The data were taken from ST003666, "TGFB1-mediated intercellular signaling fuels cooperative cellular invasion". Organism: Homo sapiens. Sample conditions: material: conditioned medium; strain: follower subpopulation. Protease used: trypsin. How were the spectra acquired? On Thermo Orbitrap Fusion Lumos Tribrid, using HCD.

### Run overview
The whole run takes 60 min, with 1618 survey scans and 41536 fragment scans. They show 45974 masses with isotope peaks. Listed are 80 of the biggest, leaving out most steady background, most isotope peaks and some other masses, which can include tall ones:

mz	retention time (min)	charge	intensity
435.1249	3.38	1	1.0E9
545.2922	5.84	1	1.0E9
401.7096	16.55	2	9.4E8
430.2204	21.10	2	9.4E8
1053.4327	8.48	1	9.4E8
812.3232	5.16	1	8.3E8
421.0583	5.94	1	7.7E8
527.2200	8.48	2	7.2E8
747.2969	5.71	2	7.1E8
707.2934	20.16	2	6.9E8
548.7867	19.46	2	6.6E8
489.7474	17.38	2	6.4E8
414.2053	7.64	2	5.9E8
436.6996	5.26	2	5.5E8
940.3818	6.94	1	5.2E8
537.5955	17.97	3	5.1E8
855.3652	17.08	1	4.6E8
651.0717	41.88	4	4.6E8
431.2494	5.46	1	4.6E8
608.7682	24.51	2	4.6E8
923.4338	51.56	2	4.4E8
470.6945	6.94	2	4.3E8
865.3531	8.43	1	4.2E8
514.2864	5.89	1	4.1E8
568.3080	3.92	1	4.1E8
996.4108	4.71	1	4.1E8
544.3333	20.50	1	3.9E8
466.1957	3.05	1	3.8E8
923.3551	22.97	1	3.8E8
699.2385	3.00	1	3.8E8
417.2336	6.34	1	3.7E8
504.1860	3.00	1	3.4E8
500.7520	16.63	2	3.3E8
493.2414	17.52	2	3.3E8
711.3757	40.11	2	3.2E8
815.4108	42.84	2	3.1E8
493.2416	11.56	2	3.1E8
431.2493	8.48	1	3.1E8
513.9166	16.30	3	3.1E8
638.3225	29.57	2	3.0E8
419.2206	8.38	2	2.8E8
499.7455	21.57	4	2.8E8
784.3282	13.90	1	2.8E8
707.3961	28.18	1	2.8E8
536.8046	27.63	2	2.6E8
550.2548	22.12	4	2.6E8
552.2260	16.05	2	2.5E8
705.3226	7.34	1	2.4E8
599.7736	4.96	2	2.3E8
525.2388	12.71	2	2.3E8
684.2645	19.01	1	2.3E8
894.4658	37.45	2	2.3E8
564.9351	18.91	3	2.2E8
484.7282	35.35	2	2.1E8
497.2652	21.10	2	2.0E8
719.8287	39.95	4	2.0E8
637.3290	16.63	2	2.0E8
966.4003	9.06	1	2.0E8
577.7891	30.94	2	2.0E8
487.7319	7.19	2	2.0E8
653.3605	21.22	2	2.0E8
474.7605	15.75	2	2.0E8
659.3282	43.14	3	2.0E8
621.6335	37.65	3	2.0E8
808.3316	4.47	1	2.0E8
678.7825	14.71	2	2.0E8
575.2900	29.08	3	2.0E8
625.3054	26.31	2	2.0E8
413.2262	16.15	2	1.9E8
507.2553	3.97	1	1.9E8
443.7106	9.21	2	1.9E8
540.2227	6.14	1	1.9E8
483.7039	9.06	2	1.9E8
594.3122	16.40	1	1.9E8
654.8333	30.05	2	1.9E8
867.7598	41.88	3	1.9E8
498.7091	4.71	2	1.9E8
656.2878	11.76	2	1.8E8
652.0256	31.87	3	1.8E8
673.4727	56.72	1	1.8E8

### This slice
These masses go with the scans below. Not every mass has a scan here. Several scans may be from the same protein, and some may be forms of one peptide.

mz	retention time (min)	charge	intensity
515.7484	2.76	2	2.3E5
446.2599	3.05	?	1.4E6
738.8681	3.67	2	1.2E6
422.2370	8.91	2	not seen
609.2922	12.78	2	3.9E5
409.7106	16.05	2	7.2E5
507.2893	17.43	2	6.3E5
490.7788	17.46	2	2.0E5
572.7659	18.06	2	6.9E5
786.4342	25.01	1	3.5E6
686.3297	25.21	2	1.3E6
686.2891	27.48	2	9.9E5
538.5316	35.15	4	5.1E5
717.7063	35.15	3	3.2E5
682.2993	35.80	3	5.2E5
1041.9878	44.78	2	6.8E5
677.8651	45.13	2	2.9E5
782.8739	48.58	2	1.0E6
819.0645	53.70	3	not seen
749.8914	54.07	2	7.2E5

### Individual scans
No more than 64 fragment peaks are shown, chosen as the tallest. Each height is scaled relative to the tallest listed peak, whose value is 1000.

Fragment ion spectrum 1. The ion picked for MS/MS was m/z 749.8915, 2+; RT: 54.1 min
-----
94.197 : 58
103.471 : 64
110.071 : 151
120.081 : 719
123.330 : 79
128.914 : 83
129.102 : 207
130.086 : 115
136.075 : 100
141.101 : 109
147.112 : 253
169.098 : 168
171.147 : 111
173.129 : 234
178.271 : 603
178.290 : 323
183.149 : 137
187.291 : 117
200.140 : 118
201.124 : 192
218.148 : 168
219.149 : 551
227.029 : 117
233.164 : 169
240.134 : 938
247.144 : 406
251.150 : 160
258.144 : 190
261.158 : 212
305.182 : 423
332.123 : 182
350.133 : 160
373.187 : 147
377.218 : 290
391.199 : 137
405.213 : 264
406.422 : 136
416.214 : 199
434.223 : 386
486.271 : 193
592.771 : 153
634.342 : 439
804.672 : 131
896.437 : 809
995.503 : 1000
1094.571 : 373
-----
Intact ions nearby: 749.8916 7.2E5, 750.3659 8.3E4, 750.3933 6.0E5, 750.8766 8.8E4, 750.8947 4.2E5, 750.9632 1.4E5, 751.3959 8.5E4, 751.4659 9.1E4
What each peak is: [(147.11, "y1 +K"), (218.15, "y2 +A"), (305.18, "y3 +S"), (434.22, "y4 +E"), (634.34, "y6 +SI"), (896.44, "y8 +FD"), (995.50, "y9 +V"), (1094.57, "y10 +V"), (258.14, "b3 +GSI"), (405.21, "b4 +F"), (129.10, "y1-H2O"), (130.09, "y1-NH3"), (200.14, "y2-H2O"), (201.12, "y2-NH3"), (416.21, "y4-H2O"), (240.13, "b3-H2O"), (486.27, "b5-H2O"), (377.22, "a4"), (219.15, "internal-FV-CO"), (233.16, "internal-IF-CO"), (247.14, "internal-FV"), (261.16, "internal-IF"), (332.12, "internal-FDS-H2O"), (350.13, "internal-FDS"), (120.08, "Imm-F")]
Proposed sequence: GSIFVVFDSIESAK - confident

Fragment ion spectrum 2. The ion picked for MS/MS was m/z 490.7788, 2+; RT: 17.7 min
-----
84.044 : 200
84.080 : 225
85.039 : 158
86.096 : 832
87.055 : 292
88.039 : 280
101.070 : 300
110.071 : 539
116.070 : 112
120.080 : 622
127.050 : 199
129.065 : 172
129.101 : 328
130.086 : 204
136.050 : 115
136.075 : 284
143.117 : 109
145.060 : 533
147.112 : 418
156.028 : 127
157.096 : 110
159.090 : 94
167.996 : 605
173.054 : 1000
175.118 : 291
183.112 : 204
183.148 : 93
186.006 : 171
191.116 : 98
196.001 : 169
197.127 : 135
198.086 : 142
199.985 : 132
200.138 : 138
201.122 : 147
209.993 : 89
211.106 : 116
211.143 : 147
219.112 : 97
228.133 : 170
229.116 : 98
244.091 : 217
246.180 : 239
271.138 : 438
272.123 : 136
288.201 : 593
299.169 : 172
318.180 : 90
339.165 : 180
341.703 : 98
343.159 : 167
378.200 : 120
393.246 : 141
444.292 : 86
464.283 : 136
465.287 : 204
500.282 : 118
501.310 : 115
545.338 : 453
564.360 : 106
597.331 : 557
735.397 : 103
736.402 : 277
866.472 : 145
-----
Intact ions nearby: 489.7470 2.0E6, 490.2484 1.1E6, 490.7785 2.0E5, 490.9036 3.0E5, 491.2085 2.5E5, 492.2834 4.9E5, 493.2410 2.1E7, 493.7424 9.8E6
What each peak is: [(175.12, "y1 +R"), (288.20, "y2 +I"), (500.28, "y4 +PD"), (597.33, "y5 +P"), (299.17, "y5++"), (157.10, "b2 +VG"), (271.14, "b3 +N"), (129.10, "a2"), (86.10, "Imm-L/I"), (87.06, "Imm-N"), (88.04, "Imm-D")]
Proposed sequence: VGNLPPDIR - confident

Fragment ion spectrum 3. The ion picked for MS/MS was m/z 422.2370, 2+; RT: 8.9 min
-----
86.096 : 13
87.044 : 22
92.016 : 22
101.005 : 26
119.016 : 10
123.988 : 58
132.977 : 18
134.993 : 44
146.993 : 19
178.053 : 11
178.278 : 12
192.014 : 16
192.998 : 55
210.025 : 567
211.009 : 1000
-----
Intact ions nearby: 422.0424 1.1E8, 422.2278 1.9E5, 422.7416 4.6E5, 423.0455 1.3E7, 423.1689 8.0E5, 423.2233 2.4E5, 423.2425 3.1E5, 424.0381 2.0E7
What each peak is: none
Proposed sequence: KAAQPGSGK - doubtful

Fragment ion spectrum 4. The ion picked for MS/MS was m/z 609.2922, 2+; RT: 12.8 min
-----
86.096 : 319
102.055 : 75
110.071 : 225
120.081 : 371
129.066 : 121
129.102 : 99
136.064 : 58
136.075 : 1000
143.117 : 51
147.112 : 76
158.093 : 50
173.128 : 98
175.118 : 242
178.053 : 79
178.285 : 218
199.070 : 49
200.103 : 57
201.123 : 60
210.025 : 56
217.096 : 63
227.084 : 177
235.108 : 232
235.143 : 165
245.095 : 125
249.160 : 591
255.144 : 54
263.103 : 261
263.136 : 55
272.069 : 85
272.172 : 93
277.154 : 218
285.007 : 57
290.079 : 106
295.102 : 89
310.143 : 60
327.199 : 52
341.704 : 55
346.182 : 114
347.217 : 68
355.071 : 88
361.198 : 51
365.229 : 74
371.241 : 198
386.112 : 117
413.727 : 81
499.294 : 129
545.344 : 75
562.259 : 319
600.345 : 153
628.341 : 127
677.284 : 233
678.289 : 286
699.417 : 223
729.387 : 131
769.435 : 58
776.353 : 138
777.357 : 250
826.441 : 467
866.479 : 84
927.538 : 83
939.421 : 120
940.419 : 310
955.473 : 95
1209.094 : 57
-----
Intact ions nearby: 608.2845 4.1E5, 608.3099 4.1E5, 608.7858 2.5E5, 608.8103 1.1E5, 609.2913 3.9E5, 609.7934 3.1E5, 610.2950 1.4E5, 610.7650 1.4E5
What each peak is: [(175.12, "y1 +R"), (371.24, "y3 +PV"), (499.29, "y4 +Q"), (628.34, "y5 +E"), (729.39, "y6 +T"), (826.44, "y7 +P"), (413.73, "y7++"), (955.47, "y8 +E"), (263.10, "b2 +FD"), (158.09, "y1-NH3"), (245.10, "b2-H2O"), (235.11, "a2"), (102.06, "Imm-E"), (120.08, "Imm-F")]
Proposed sequence: FDEPTEQPVR - confident

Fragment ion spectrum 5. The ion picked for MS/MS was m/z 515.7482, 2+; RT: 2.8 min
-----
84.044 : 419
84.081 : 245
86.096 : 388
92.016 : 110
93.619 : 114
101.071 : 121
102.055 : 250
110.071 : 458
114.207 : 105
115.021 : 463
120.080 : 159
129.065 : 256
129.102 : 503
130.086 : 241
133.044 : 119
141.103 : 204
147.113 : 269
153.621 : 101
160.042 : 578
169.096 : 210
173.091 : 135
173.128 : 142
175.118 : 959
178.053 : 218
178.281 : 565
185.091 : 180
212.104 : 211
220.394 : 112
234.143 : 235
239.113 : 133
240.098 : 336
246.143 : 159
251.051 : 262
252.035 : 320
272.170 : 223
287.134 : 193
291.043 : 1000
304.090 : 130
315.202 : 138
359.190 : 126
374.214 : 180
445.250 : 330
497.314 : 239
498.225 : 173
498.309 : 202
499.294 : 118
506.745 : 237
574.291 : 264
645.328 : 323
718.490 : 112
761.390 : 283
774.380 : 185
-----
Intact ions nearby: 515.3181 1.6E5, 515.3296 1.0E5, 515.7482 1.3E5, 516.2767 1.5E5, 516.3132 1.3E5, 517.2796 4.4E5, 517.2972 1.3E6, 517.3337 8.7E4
What each peak is: [(175.12, "y1 +R"), (374.21, "y3 +AQ"), (445.25, "y4 +A"), (574.29, "y5 +E"), (645.33, "y6 +A"), (774.38, "y7 +E"), (239.11, "b2-H2O"), (240.10, "b2-NH3"), (101.07, "a1"), (506.75, "prec-H2O++"), (84.04, "Imm-E-H2O"), (102.06, "Imm-E")]
Proposed sequence: QQEAEAAQR - confident

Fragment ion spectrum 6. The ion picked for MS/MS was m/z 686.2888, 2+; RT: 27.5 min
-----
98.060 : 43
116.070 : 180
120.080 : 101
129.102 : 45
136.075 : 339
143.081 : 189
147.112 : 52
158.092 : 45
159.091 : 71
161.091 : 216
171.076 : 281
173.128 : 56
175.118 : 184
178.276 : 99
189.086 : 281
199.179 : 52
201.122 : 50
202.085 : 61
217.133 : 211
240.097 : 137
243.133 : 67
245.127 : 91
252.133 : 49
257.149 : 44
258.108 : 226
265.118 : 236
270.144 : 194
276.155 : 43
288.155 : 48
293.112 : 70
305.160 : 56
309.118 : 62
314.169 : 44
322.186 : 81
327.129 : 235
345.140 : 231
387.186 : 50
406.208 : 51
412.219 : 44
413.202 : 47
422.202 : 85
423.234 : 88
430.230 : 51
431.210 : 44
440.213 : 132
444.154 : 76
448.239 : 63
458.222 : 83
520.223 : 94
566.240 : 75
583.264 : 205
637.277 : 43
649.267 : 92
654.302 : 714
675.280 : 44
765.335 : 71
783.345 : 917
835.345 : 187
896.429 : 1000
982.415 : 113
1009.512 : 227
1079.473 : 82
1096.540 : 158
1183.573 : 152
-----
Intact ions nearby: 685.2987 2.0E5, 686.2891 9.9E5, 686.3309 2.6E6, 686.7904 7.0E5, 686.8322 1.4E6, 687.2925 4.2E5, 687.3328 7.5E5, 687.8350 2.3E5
What each peak is: [(147.11, "y1 +K"), (276.16, "y2 +E"), (520.22, "y4 +DE"), (649.27, "y5 +E"), (835.35, "y6 +W"), (982.42, "y7 +F"), (1079.47, "y8 +P"), (293.11, "b2 +YE"), (129.10, "y1-H2O"), (387.19, "y3-H2O"), (265.12, "a2"), (120.08, "Imm-F"), (136.08, "Imm-Y"), (159.09, "Imm-W")]
Proposed sequence: YEPFWEDEEK - confident

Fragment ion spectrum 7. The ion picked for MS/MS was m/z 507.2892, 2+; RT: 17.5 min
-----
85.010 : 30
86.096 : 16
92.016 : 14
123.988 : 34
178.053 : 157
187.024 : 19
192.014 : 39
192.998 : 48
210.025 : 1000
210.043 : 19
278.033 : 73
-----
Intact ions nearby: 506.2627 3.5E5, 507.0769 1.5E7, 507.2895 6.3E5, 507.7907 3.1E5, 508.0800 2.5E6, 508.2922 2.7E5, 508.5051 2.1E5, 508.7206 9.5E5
What each peak is: [(86.10, "Imm-L/I")]
Proposed sequence: LLNVVDNAR - doubtful

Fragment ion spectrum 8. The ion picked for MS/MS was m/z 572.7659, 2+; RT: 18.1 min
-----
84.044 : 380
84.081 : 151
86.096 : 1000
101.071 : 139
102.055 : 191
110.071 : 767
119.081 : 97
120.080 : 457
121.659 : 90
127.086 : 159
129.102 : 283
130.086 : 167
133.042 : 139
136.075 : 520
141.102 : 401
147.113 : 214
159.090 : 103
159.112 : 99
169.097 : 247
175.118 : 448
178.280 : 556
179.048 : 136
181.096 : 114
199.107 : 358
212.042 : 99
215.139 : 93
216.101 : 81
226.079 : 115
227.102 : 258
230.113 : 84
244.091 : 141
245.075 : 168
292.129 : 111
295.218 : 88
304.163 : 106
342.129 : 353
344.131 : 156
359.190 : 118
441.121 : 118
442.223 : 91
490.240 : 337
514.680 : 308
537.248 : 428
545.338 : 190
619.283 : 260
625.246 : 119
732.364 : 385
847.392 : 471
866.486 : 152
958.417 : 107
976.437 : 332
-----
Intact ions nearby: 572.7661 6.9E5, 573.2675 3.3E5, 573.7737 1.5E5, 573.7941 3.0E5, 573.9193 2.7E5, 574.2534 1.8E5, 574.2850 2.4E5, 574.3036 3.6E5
What each peak is: [(175.12, "y1 +R"), (304.16, "y2 +E"), (490.24, "y3 +W"), (619.28, "y4 +E"), (732.36, "y5 +L"), (847.39, "y6 +D"), (976.44, "y7 +E"), (537.25, "y8++ +P"), (169.10, "b2 +AP"), (958.42, "y7-H2O"), (141.10, "a2"), (342.13, "internal-PED"), (84.04, "Imm-E-H2O"), (86.10, "Imm-L/I"), (102.06, "Imm-E"), (159.09, "Imm-W")]
Proposed sequence: APEDLEWER - confident

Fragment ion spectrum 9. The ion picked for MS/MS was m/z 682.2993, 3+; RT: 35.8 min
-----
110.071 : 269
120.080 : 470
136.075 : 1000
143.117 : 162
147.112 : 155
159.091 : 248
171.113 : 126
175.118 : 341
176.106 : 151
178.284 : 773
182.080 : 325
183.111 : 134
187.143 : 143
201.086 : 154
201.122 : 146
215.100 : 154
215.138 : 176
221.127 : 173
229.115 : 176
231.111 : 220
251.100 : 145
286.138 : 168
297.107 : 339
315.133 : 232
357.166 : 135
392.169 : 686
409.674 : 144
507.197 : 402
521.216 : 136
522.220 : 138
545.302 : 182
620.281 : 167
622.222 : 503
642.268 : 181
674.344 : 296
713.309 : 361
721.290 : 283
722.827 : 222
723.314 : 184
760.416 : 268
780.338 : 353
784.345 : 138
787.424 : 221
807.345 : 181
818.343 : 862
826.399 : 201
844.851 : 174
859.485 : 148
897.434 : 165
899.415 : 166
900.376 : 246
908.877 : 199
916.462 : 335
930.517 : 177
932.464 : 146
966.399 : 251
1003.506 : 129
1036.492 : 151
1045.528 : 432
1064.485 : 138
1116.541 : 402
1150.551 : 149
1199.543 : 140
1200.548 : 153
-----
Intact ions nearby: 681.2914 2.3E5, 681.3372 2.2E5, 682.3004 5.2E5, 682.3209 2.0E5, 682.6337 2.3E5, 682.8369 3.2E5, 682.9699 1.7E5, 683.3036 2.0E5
What each peak is: [(175.12, "y1 +R"), (392.17, "y3 +GC(+57.02)"), (507.20, "y4 +D"), (622.22, "y5 +D"), (721.29, "y6 +V"), (818.34, "y7 +P"), (409.67, "y7++"), (780.34, "y14++"), (844.85, "y15++ +E"), (908.88, "y16++ +Q"), (966.40, "y17++ +D"), (229.12, "b2 +LD"), (807.35, "b7"), (1064.49, "b10 +LGS"), (900.38, "y16-NH3++"), (201.12, "a2"), (1036.49, "a10"), (136.08, "Imm-Y")]
Proposed sequence: LDQEDALLGSYPVDDGC(+57.02)R with a sodium ion in place of a proton (+21.982 Da); the site is not settled - fairly confident

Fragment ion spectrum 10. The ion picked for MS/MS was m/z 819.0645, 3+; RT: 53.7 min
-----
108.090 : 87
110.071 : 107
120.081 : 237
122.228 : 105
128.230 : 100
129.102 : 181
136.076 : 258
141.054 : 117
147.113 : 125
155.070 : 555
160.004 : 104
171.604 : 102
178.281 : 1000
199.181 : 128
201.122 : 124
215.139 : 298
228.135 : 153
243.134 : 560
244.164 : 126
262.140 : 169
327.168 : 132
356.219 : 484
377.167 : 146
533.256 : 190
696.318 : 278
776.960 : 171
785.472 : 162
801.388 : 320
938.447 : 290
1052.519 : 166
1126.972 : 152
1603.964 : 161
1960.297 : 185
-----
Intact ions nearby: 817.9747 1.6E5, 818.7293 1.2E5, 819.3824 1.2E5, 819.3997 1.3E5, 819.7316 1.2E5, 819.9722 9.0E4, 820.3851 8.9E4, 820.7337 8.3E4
What each peak is: [(147.11, "y1 +K"), (262.14, "y2 +D"), (377.17, "y3 +D"), (533.26, "y5 +GV"), (696.32, "y6 +Y"), (938.45, "y8 +EL"), (243.13, "b2 +LE"), (356.22, "b3 +L"), (129.10, "y1-H2O"), (215.14, "a2"), (136.08, "Imm-Y")]
Proposed sequence: LELLVGSPASC(+57.02)M(+15.99)ELELYGVDDK picked at isotope +1 - fairly confident

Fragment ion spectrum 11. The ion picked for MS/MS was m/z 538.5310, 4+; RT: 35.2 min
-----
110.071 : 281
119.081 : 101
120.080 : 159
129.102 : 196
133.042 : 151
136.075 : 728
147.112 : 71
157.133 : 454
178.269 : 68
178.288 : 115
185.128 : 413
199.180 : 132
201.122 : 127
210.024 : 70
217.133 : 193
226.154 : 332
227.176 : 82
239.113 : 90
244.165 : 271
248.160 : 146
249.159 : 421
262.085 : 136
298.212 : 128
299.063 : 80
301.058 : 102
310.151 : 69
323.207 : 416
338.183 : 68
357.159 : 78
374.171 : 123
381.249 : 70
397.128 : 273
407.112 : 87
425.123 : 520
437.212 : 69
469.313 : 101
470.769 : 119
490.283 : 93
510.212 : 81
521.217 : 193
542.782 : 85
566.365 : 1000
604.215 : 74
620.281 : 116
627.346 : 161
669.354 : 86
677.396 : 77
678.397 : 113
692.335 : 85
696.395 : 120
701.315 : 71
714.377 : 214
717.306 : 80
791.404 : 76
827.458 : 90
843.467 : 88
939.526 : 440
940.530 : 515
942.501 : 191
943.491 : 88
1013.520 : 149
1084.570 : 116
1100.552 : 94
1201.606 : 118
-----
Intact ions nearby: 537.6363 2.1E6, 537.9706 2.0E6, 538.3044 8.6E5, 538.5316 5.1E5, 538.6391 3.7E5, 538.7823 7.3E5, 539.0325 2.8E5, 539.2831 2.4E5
What each peak is: [(147.11, "y1 +K"), (248.16, "y2 +T"), (490.28, "y4 +IE"), (627.35, "y5 +H"), (714.38, "y6 +S"), (827.46, "y7 +L"), (942.50, "y8 +D"), (1013.52, "y9 +A"), (1084.57, "y10 +A"), (542.78, "y10++"), (669.35, "y13++ +PGV"), (129.10, "y1-H2O"), (374.17, "b3-H2O"), (249.16, "a2"), (310.15, "internal-AHT"), (338.18, "internal-LSH"), (437.21, "internal-DIAH"), (110.07, "Imm-H"), (136.08, "Imm-Y")]
Proposed sequence: LYDIAHTPGVAADLSHIETK - confident

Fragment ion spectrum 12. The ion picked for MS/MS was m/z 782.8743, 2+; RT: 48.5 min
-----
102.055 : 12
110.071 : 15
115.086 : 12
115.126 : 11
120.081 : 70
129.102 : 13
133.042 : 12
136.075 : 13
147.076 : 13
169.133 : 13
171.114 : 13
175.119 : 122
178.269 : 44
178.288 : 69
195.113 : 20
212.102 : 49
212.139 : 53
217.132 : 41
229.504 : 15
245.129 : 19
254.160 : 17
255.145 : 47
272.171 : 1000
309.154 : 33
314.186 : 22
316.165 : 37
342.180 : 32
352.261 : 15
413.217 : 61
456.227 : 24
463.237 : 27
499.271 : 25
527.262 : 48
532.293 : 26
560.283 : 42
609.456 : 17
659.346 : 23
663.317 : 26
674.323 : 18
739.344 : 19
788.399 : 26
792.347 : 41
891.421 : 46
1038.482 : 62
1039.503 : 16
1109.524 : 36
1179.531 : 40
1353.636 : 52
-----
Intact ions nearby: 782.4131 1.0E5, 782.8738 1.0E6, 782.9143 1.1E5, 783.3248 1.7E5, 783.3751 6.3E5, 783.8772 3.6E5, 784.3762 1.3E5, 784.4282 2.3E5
What each peak is: [(175.12, "y1 +R"), (272.17, "y2 +P"), (663.32, "y5 +FED"), (792.35, "y6 +E"), (891.42, "y7 +V"), (1038.48, "y8 +F"), (1109.52, "y9 +A"), (1353.64, "y11 +PF"), (212.10, "b3 +GGP"), (309.15, "b4 +P"), (456.23, "b5 +F"), (527.26, "b6 +A"), (674.32, "b7 +F"), (254.16, "y2-H2O"), (255.15, "y2-NH3"), (195.11, "internal-PP"), (217.13, "internal-PF-CO"), (245.13, "internal-PF"), (316.17, "internal-PFA"), (342.18, "internal-PPF"), (413.22, "internal-PPFA"), (560.28, "internal-PPFAF"), (102.06, "Imm-E"), (120.08, "Imm-F")]
Proposed sequence: GGPPFAFVEFEDPR - confident

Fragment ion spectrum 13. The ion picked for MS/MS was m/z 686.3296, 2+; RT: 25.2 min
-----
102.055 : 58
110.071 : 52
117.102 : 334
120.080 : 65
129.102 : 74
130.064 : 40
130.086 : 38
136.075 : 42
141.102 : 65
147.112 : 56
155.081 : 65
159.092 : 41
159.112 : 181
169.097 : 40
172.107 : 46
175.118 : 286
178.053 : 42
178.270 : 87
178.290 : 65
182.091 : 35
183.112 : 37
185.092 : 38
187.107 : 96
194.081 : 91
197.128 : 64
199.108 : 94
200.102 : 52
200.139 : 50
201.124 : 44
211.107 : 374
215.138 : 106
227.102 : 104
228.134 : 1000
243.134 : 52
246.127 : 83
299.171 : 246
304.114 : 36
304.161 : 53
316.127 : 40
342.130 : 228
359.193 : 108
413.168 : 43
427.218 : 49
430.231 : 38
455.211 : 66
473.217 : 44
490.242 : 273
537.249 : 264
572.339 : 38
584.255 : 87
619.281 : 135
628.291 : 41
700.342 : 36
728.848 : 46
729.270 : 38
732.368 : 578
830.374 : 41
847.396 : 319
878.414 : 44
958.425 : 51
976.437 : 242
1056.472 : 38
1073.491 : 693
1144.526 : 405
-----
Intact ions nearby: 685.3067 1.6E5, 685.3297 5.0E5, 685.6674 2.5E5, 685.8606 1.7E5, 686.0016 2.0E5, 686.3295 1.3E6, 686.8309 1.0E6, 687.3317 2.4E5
Against scan 8, the neutral mass is about 227.13 Da heavier. Shared peaks include that scan's y1, y2, y3, y4, y5, y6, y7 and y8++.
What each peak is: [(175.12, "y1 +R"), (304.16, "y2 +E"), (490.24, "y3 +W"), (619.28, "y4 +E"), (732.37, "y5 +L"), (847.40, "y6 +D"), (976.44, "y7 +E"), (1073.49, "y8 +P"), (537.25, "y8++"), (1144.53, "y9 +A"), (228.13, "b2 +VQ"), (299.17, "b3 +A"), (473.22, "y3-NH3"), (830.37, "y6-NH3"), (958.43, "y7-H2O"), (1056.47, "y8-NH3"), (211.11, "b2-NH3"), (200.14, "a2"), (141.10, "internal-AP-CO"), (169.10, "internal-AP"), (172.11, "internal-QA-CO"), (199.11, "internal-PE-CO"), (200.10, "internal-QA"), (215.14, "internal-LE-CO"), (227.10, "internal-PE"), (243.13, "internal-LE"), (316.13, "internal-EW"), (342.13, "internal-PED"), (413.17, "internal-APED"), (455.21, "internal-PEDL"), (584.26, "internal-PEDLE"), (102.06, "Imm-E"), (159.09, "Imm-W")]
Proposed sequence: VQAPEDLEWER - confident

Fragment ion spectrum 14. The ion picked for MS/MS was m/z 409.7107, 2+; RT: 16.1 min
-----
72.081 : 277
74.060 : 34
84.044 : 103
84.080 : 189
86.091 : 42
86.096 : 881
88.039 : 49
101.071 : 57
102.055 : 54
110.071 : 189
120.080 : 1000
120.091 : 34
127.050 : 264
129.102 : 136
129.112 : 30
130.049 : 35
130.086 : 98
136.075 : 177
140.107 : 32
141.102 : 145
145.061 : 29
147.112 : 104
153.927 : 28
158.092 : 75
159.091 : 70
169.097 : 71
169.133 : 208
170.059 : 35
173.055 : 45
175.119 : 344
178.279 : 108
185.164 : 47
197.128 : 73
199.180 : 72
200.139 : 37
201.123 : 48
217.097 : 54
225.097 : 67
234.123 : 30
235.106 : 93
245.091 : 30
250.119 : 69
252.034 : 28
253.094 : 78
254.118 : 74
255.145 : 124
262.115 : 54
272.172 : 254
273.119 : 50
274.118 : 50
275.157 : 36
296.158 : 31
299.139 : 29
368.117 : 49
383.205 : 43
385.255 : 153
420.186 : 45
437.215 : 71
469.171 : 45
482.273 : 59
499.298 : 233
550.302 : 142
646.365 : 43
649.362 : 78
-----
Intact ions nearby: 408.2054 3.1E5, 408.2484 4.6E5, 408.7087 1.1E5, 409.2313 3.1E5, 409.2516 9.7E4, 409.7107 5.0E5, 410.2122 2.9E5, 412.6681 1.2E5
What each peak is: [(175.12, "y1 +R"), (272.17, "y2 +P"), (385.26, "y3 +L"), (499.30, "y4 +N"), (646.37, "y5 +F"), (173.06, "b2 +GD"), (158.09, "y1-NH3"), (255.15, "y2-NH3"), (482.27, "y4-NH3"), (145.06, "a2"), (86.10, "Imm-L/I"), (88.04, "Imm-D"), (120.08, "Imm-F"), (129.11, "Imm-R")]
Proposed sequence: GDFNLPR - confident

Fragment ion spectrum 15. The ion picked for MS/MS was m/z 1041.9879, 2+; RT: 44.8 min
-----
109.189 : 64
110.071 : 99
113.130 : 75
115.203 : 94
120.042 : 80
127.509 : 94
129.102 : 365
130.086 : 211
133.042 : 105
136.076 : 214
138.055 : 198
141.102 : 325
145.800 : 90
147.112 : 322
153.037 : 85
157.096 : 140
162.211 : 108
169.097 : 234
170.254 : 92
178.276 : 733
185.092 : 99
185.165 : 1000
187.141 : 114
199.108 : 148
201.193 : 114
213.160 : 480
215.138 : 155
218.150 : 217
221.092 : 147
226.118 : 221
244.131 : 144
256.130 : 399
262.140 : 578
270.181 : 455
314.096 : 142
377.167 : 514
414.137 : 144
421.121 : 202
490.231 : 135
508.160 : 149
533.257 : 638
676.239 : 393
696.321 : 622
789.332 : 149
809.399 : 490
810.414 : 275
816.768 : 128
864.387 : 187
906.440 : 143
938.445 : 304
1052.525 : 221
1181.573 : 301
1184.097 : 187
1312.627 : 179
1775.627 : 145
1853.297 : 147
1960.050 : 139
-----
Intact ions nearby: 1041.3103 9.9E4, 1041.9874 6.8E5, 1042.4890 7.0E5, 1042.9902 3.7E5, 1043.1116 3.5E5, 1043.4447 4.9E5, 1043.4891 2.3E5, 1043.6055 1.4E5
What each peak is: [(147.11, "y1 +K"), (262.14, "y2 +D"), (377.17, "y3 +D"), (533.26, "y5 +GV"), (696.32, "y6 +Y"), (809.40, "y7 +L"), (938.45, "y8 +E"), (213.16, "b2 +LV"), (270.18, "b3 +G"), (129.10, "y1-H2O"), (130.09, "y1-NH3"), (244.13, "y2-H2O"), (185.17, "a2"), (141.10, "internal-PA-CO"), (157.10, "internal-VG"), (169.10, "internal-PA"), (185.09, "internal-SP"), (221.09, "internal-YG"), (256.13, "internal-SPA"), (421.12, "internal-C(+57.02)ME"), (676.24, "internal-PASC(+57.02)ME"), (133.04, "Imm-C(cam)"), (136.08, "Imm-Y")]
Proposed sequence: LVGSPASC(+57.02)MELELYGVDDK - confident

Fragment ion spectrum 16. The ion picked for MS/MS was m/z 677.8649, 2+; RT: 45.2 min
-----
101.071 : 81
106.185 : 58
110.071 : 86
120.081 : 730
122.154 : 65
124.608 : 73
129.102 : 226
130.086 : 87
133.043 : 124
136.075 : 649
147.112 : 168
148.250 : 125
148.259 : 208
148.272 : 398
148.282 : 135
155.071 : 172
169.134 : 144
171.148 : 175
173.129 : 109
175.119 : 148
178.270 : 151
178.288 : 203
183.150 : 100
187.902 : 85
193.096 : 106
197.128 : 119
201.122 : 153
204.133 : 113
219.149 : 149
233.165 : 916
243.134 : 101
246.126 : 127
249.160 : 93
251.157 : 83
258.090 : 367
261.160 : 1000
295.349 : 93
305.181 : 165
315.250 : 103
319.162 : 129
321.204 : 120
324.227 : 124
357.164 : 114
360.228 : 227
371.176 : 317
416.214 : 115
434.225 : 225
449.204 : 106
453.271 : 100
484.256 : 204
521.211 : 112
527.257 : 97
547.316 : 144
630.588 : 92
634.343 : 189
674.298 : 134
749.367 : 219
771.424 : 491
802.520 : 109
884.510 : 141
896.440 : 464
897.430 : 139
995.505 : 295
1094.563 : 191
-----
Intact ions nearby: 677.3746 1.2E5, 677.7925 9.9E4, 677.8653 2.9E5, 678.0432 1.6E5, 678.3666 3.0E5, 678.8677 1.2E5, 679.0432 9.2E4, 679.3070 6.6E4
Compared with scan 1, this peptide measures about 144.05 Da lighter. The peaks in common include scan 1's y1, y3, y4, y6, y8, y9 and y10. Shifted by that mass: scan 1's b4 to 261.16 (b2 here).
What each peak is: [(147.11, "y1 +K"), (305.18, "y3 +SA"), (434.23, "y4 +E"), (547.32, "y5 +I"), (634.34, "y6 +S"), (749.37, "y7 +D"), (896.44, "y8 +F"), (995.51, "y9 +V"), (1094.56, "y10 +V"), (261.16, "b2 +IF"), (360.23, "b3 +V"), (129.10, "y1-H2O"), (130.09, "y1-NH3"), (201.12, "y2-NH3"), (416.21, "y4-H2O"), (233.17, "a2"), (243.13, "internal-IE"), (449.20, "internal-VFDS"), (120.08, "Imm-F")]
Proposed sequence: IFVVFDSIESAK - confident

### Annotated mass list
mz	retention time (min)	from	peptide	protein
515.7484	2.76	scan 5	QQEAEAAQR	TBCB
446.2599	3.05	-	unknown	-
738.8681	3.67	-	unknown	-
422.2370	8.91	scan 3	KAAQPGSGK (only a guess)	SSB, if the peptide is right
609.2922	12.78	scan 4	FDEPTEQPVR	JPT1
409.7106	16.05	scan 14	GDFNLPR	SSB
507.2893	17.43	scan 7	LLNVVDNAR (only a guess)	PLD3, if the peptide is right
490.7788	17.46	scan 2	VGNLPPDIR	SRSF1
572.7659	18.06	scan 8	APEDLEWER	CHGB
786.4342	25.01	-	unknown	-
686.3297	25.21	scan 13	VQAPEDLEWER	CHGB
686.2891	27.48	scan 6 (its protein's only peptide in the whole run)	YEPFWEDEEK	F2R (rests on one peptide)
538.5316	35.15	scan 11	LYDIAHTPGVAADLSHIETK	MDH2
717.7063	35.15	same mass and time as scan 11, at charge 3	LYDIAHTPGVAADLSHIETK	MDH2
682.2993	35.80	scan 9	LDQEDALLGSYPVDDGC(+57.02)R, carrying a sodium ion in place of a proton (+21.982 Da) at an undetermined site	TBCB
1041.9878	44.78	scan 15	LVGSPASC(+57.02)MELELYGVDDK	TBCB
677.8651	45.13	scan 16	IFVVFDSIESAK	SSB
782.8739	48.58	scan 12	GGPPFAFVEFEDPR	SRSF1
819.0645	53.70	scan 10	LELLVGSPASC(+57.02)M(+15.99)ELELYGVDDK picked at isotope +1	TBCB
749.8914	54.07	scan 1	GSIFVVFDSIESAK	SSB

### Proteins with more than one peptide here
- Scans 1, 14 and 16: 3 peptides of Lupus La protein (SSB, P05455). These scans cover residues 26-32 and 152-165 of its 408 residues. Scan 3 may belong here too.
- Scans 2 and 12: 2 peptides of Serine/arginine-rich splicing factor 1 (SRSF1, Q07955). These scans cover residues 20-28 and 52-65 of its 248 residues.
- Scans 5, 9, 10 and 15: 4 peptides of Tubulin-folding cofactor B (TBCB, Q99426). These scans cover residues 41-62, 67-84 and 140-148 of its 244 residues.
- Scans 8 and 13: 2 peptides of Secretogranin-1 (CHGB, P05060). These scans cover residues 351-361 of its 677 residues.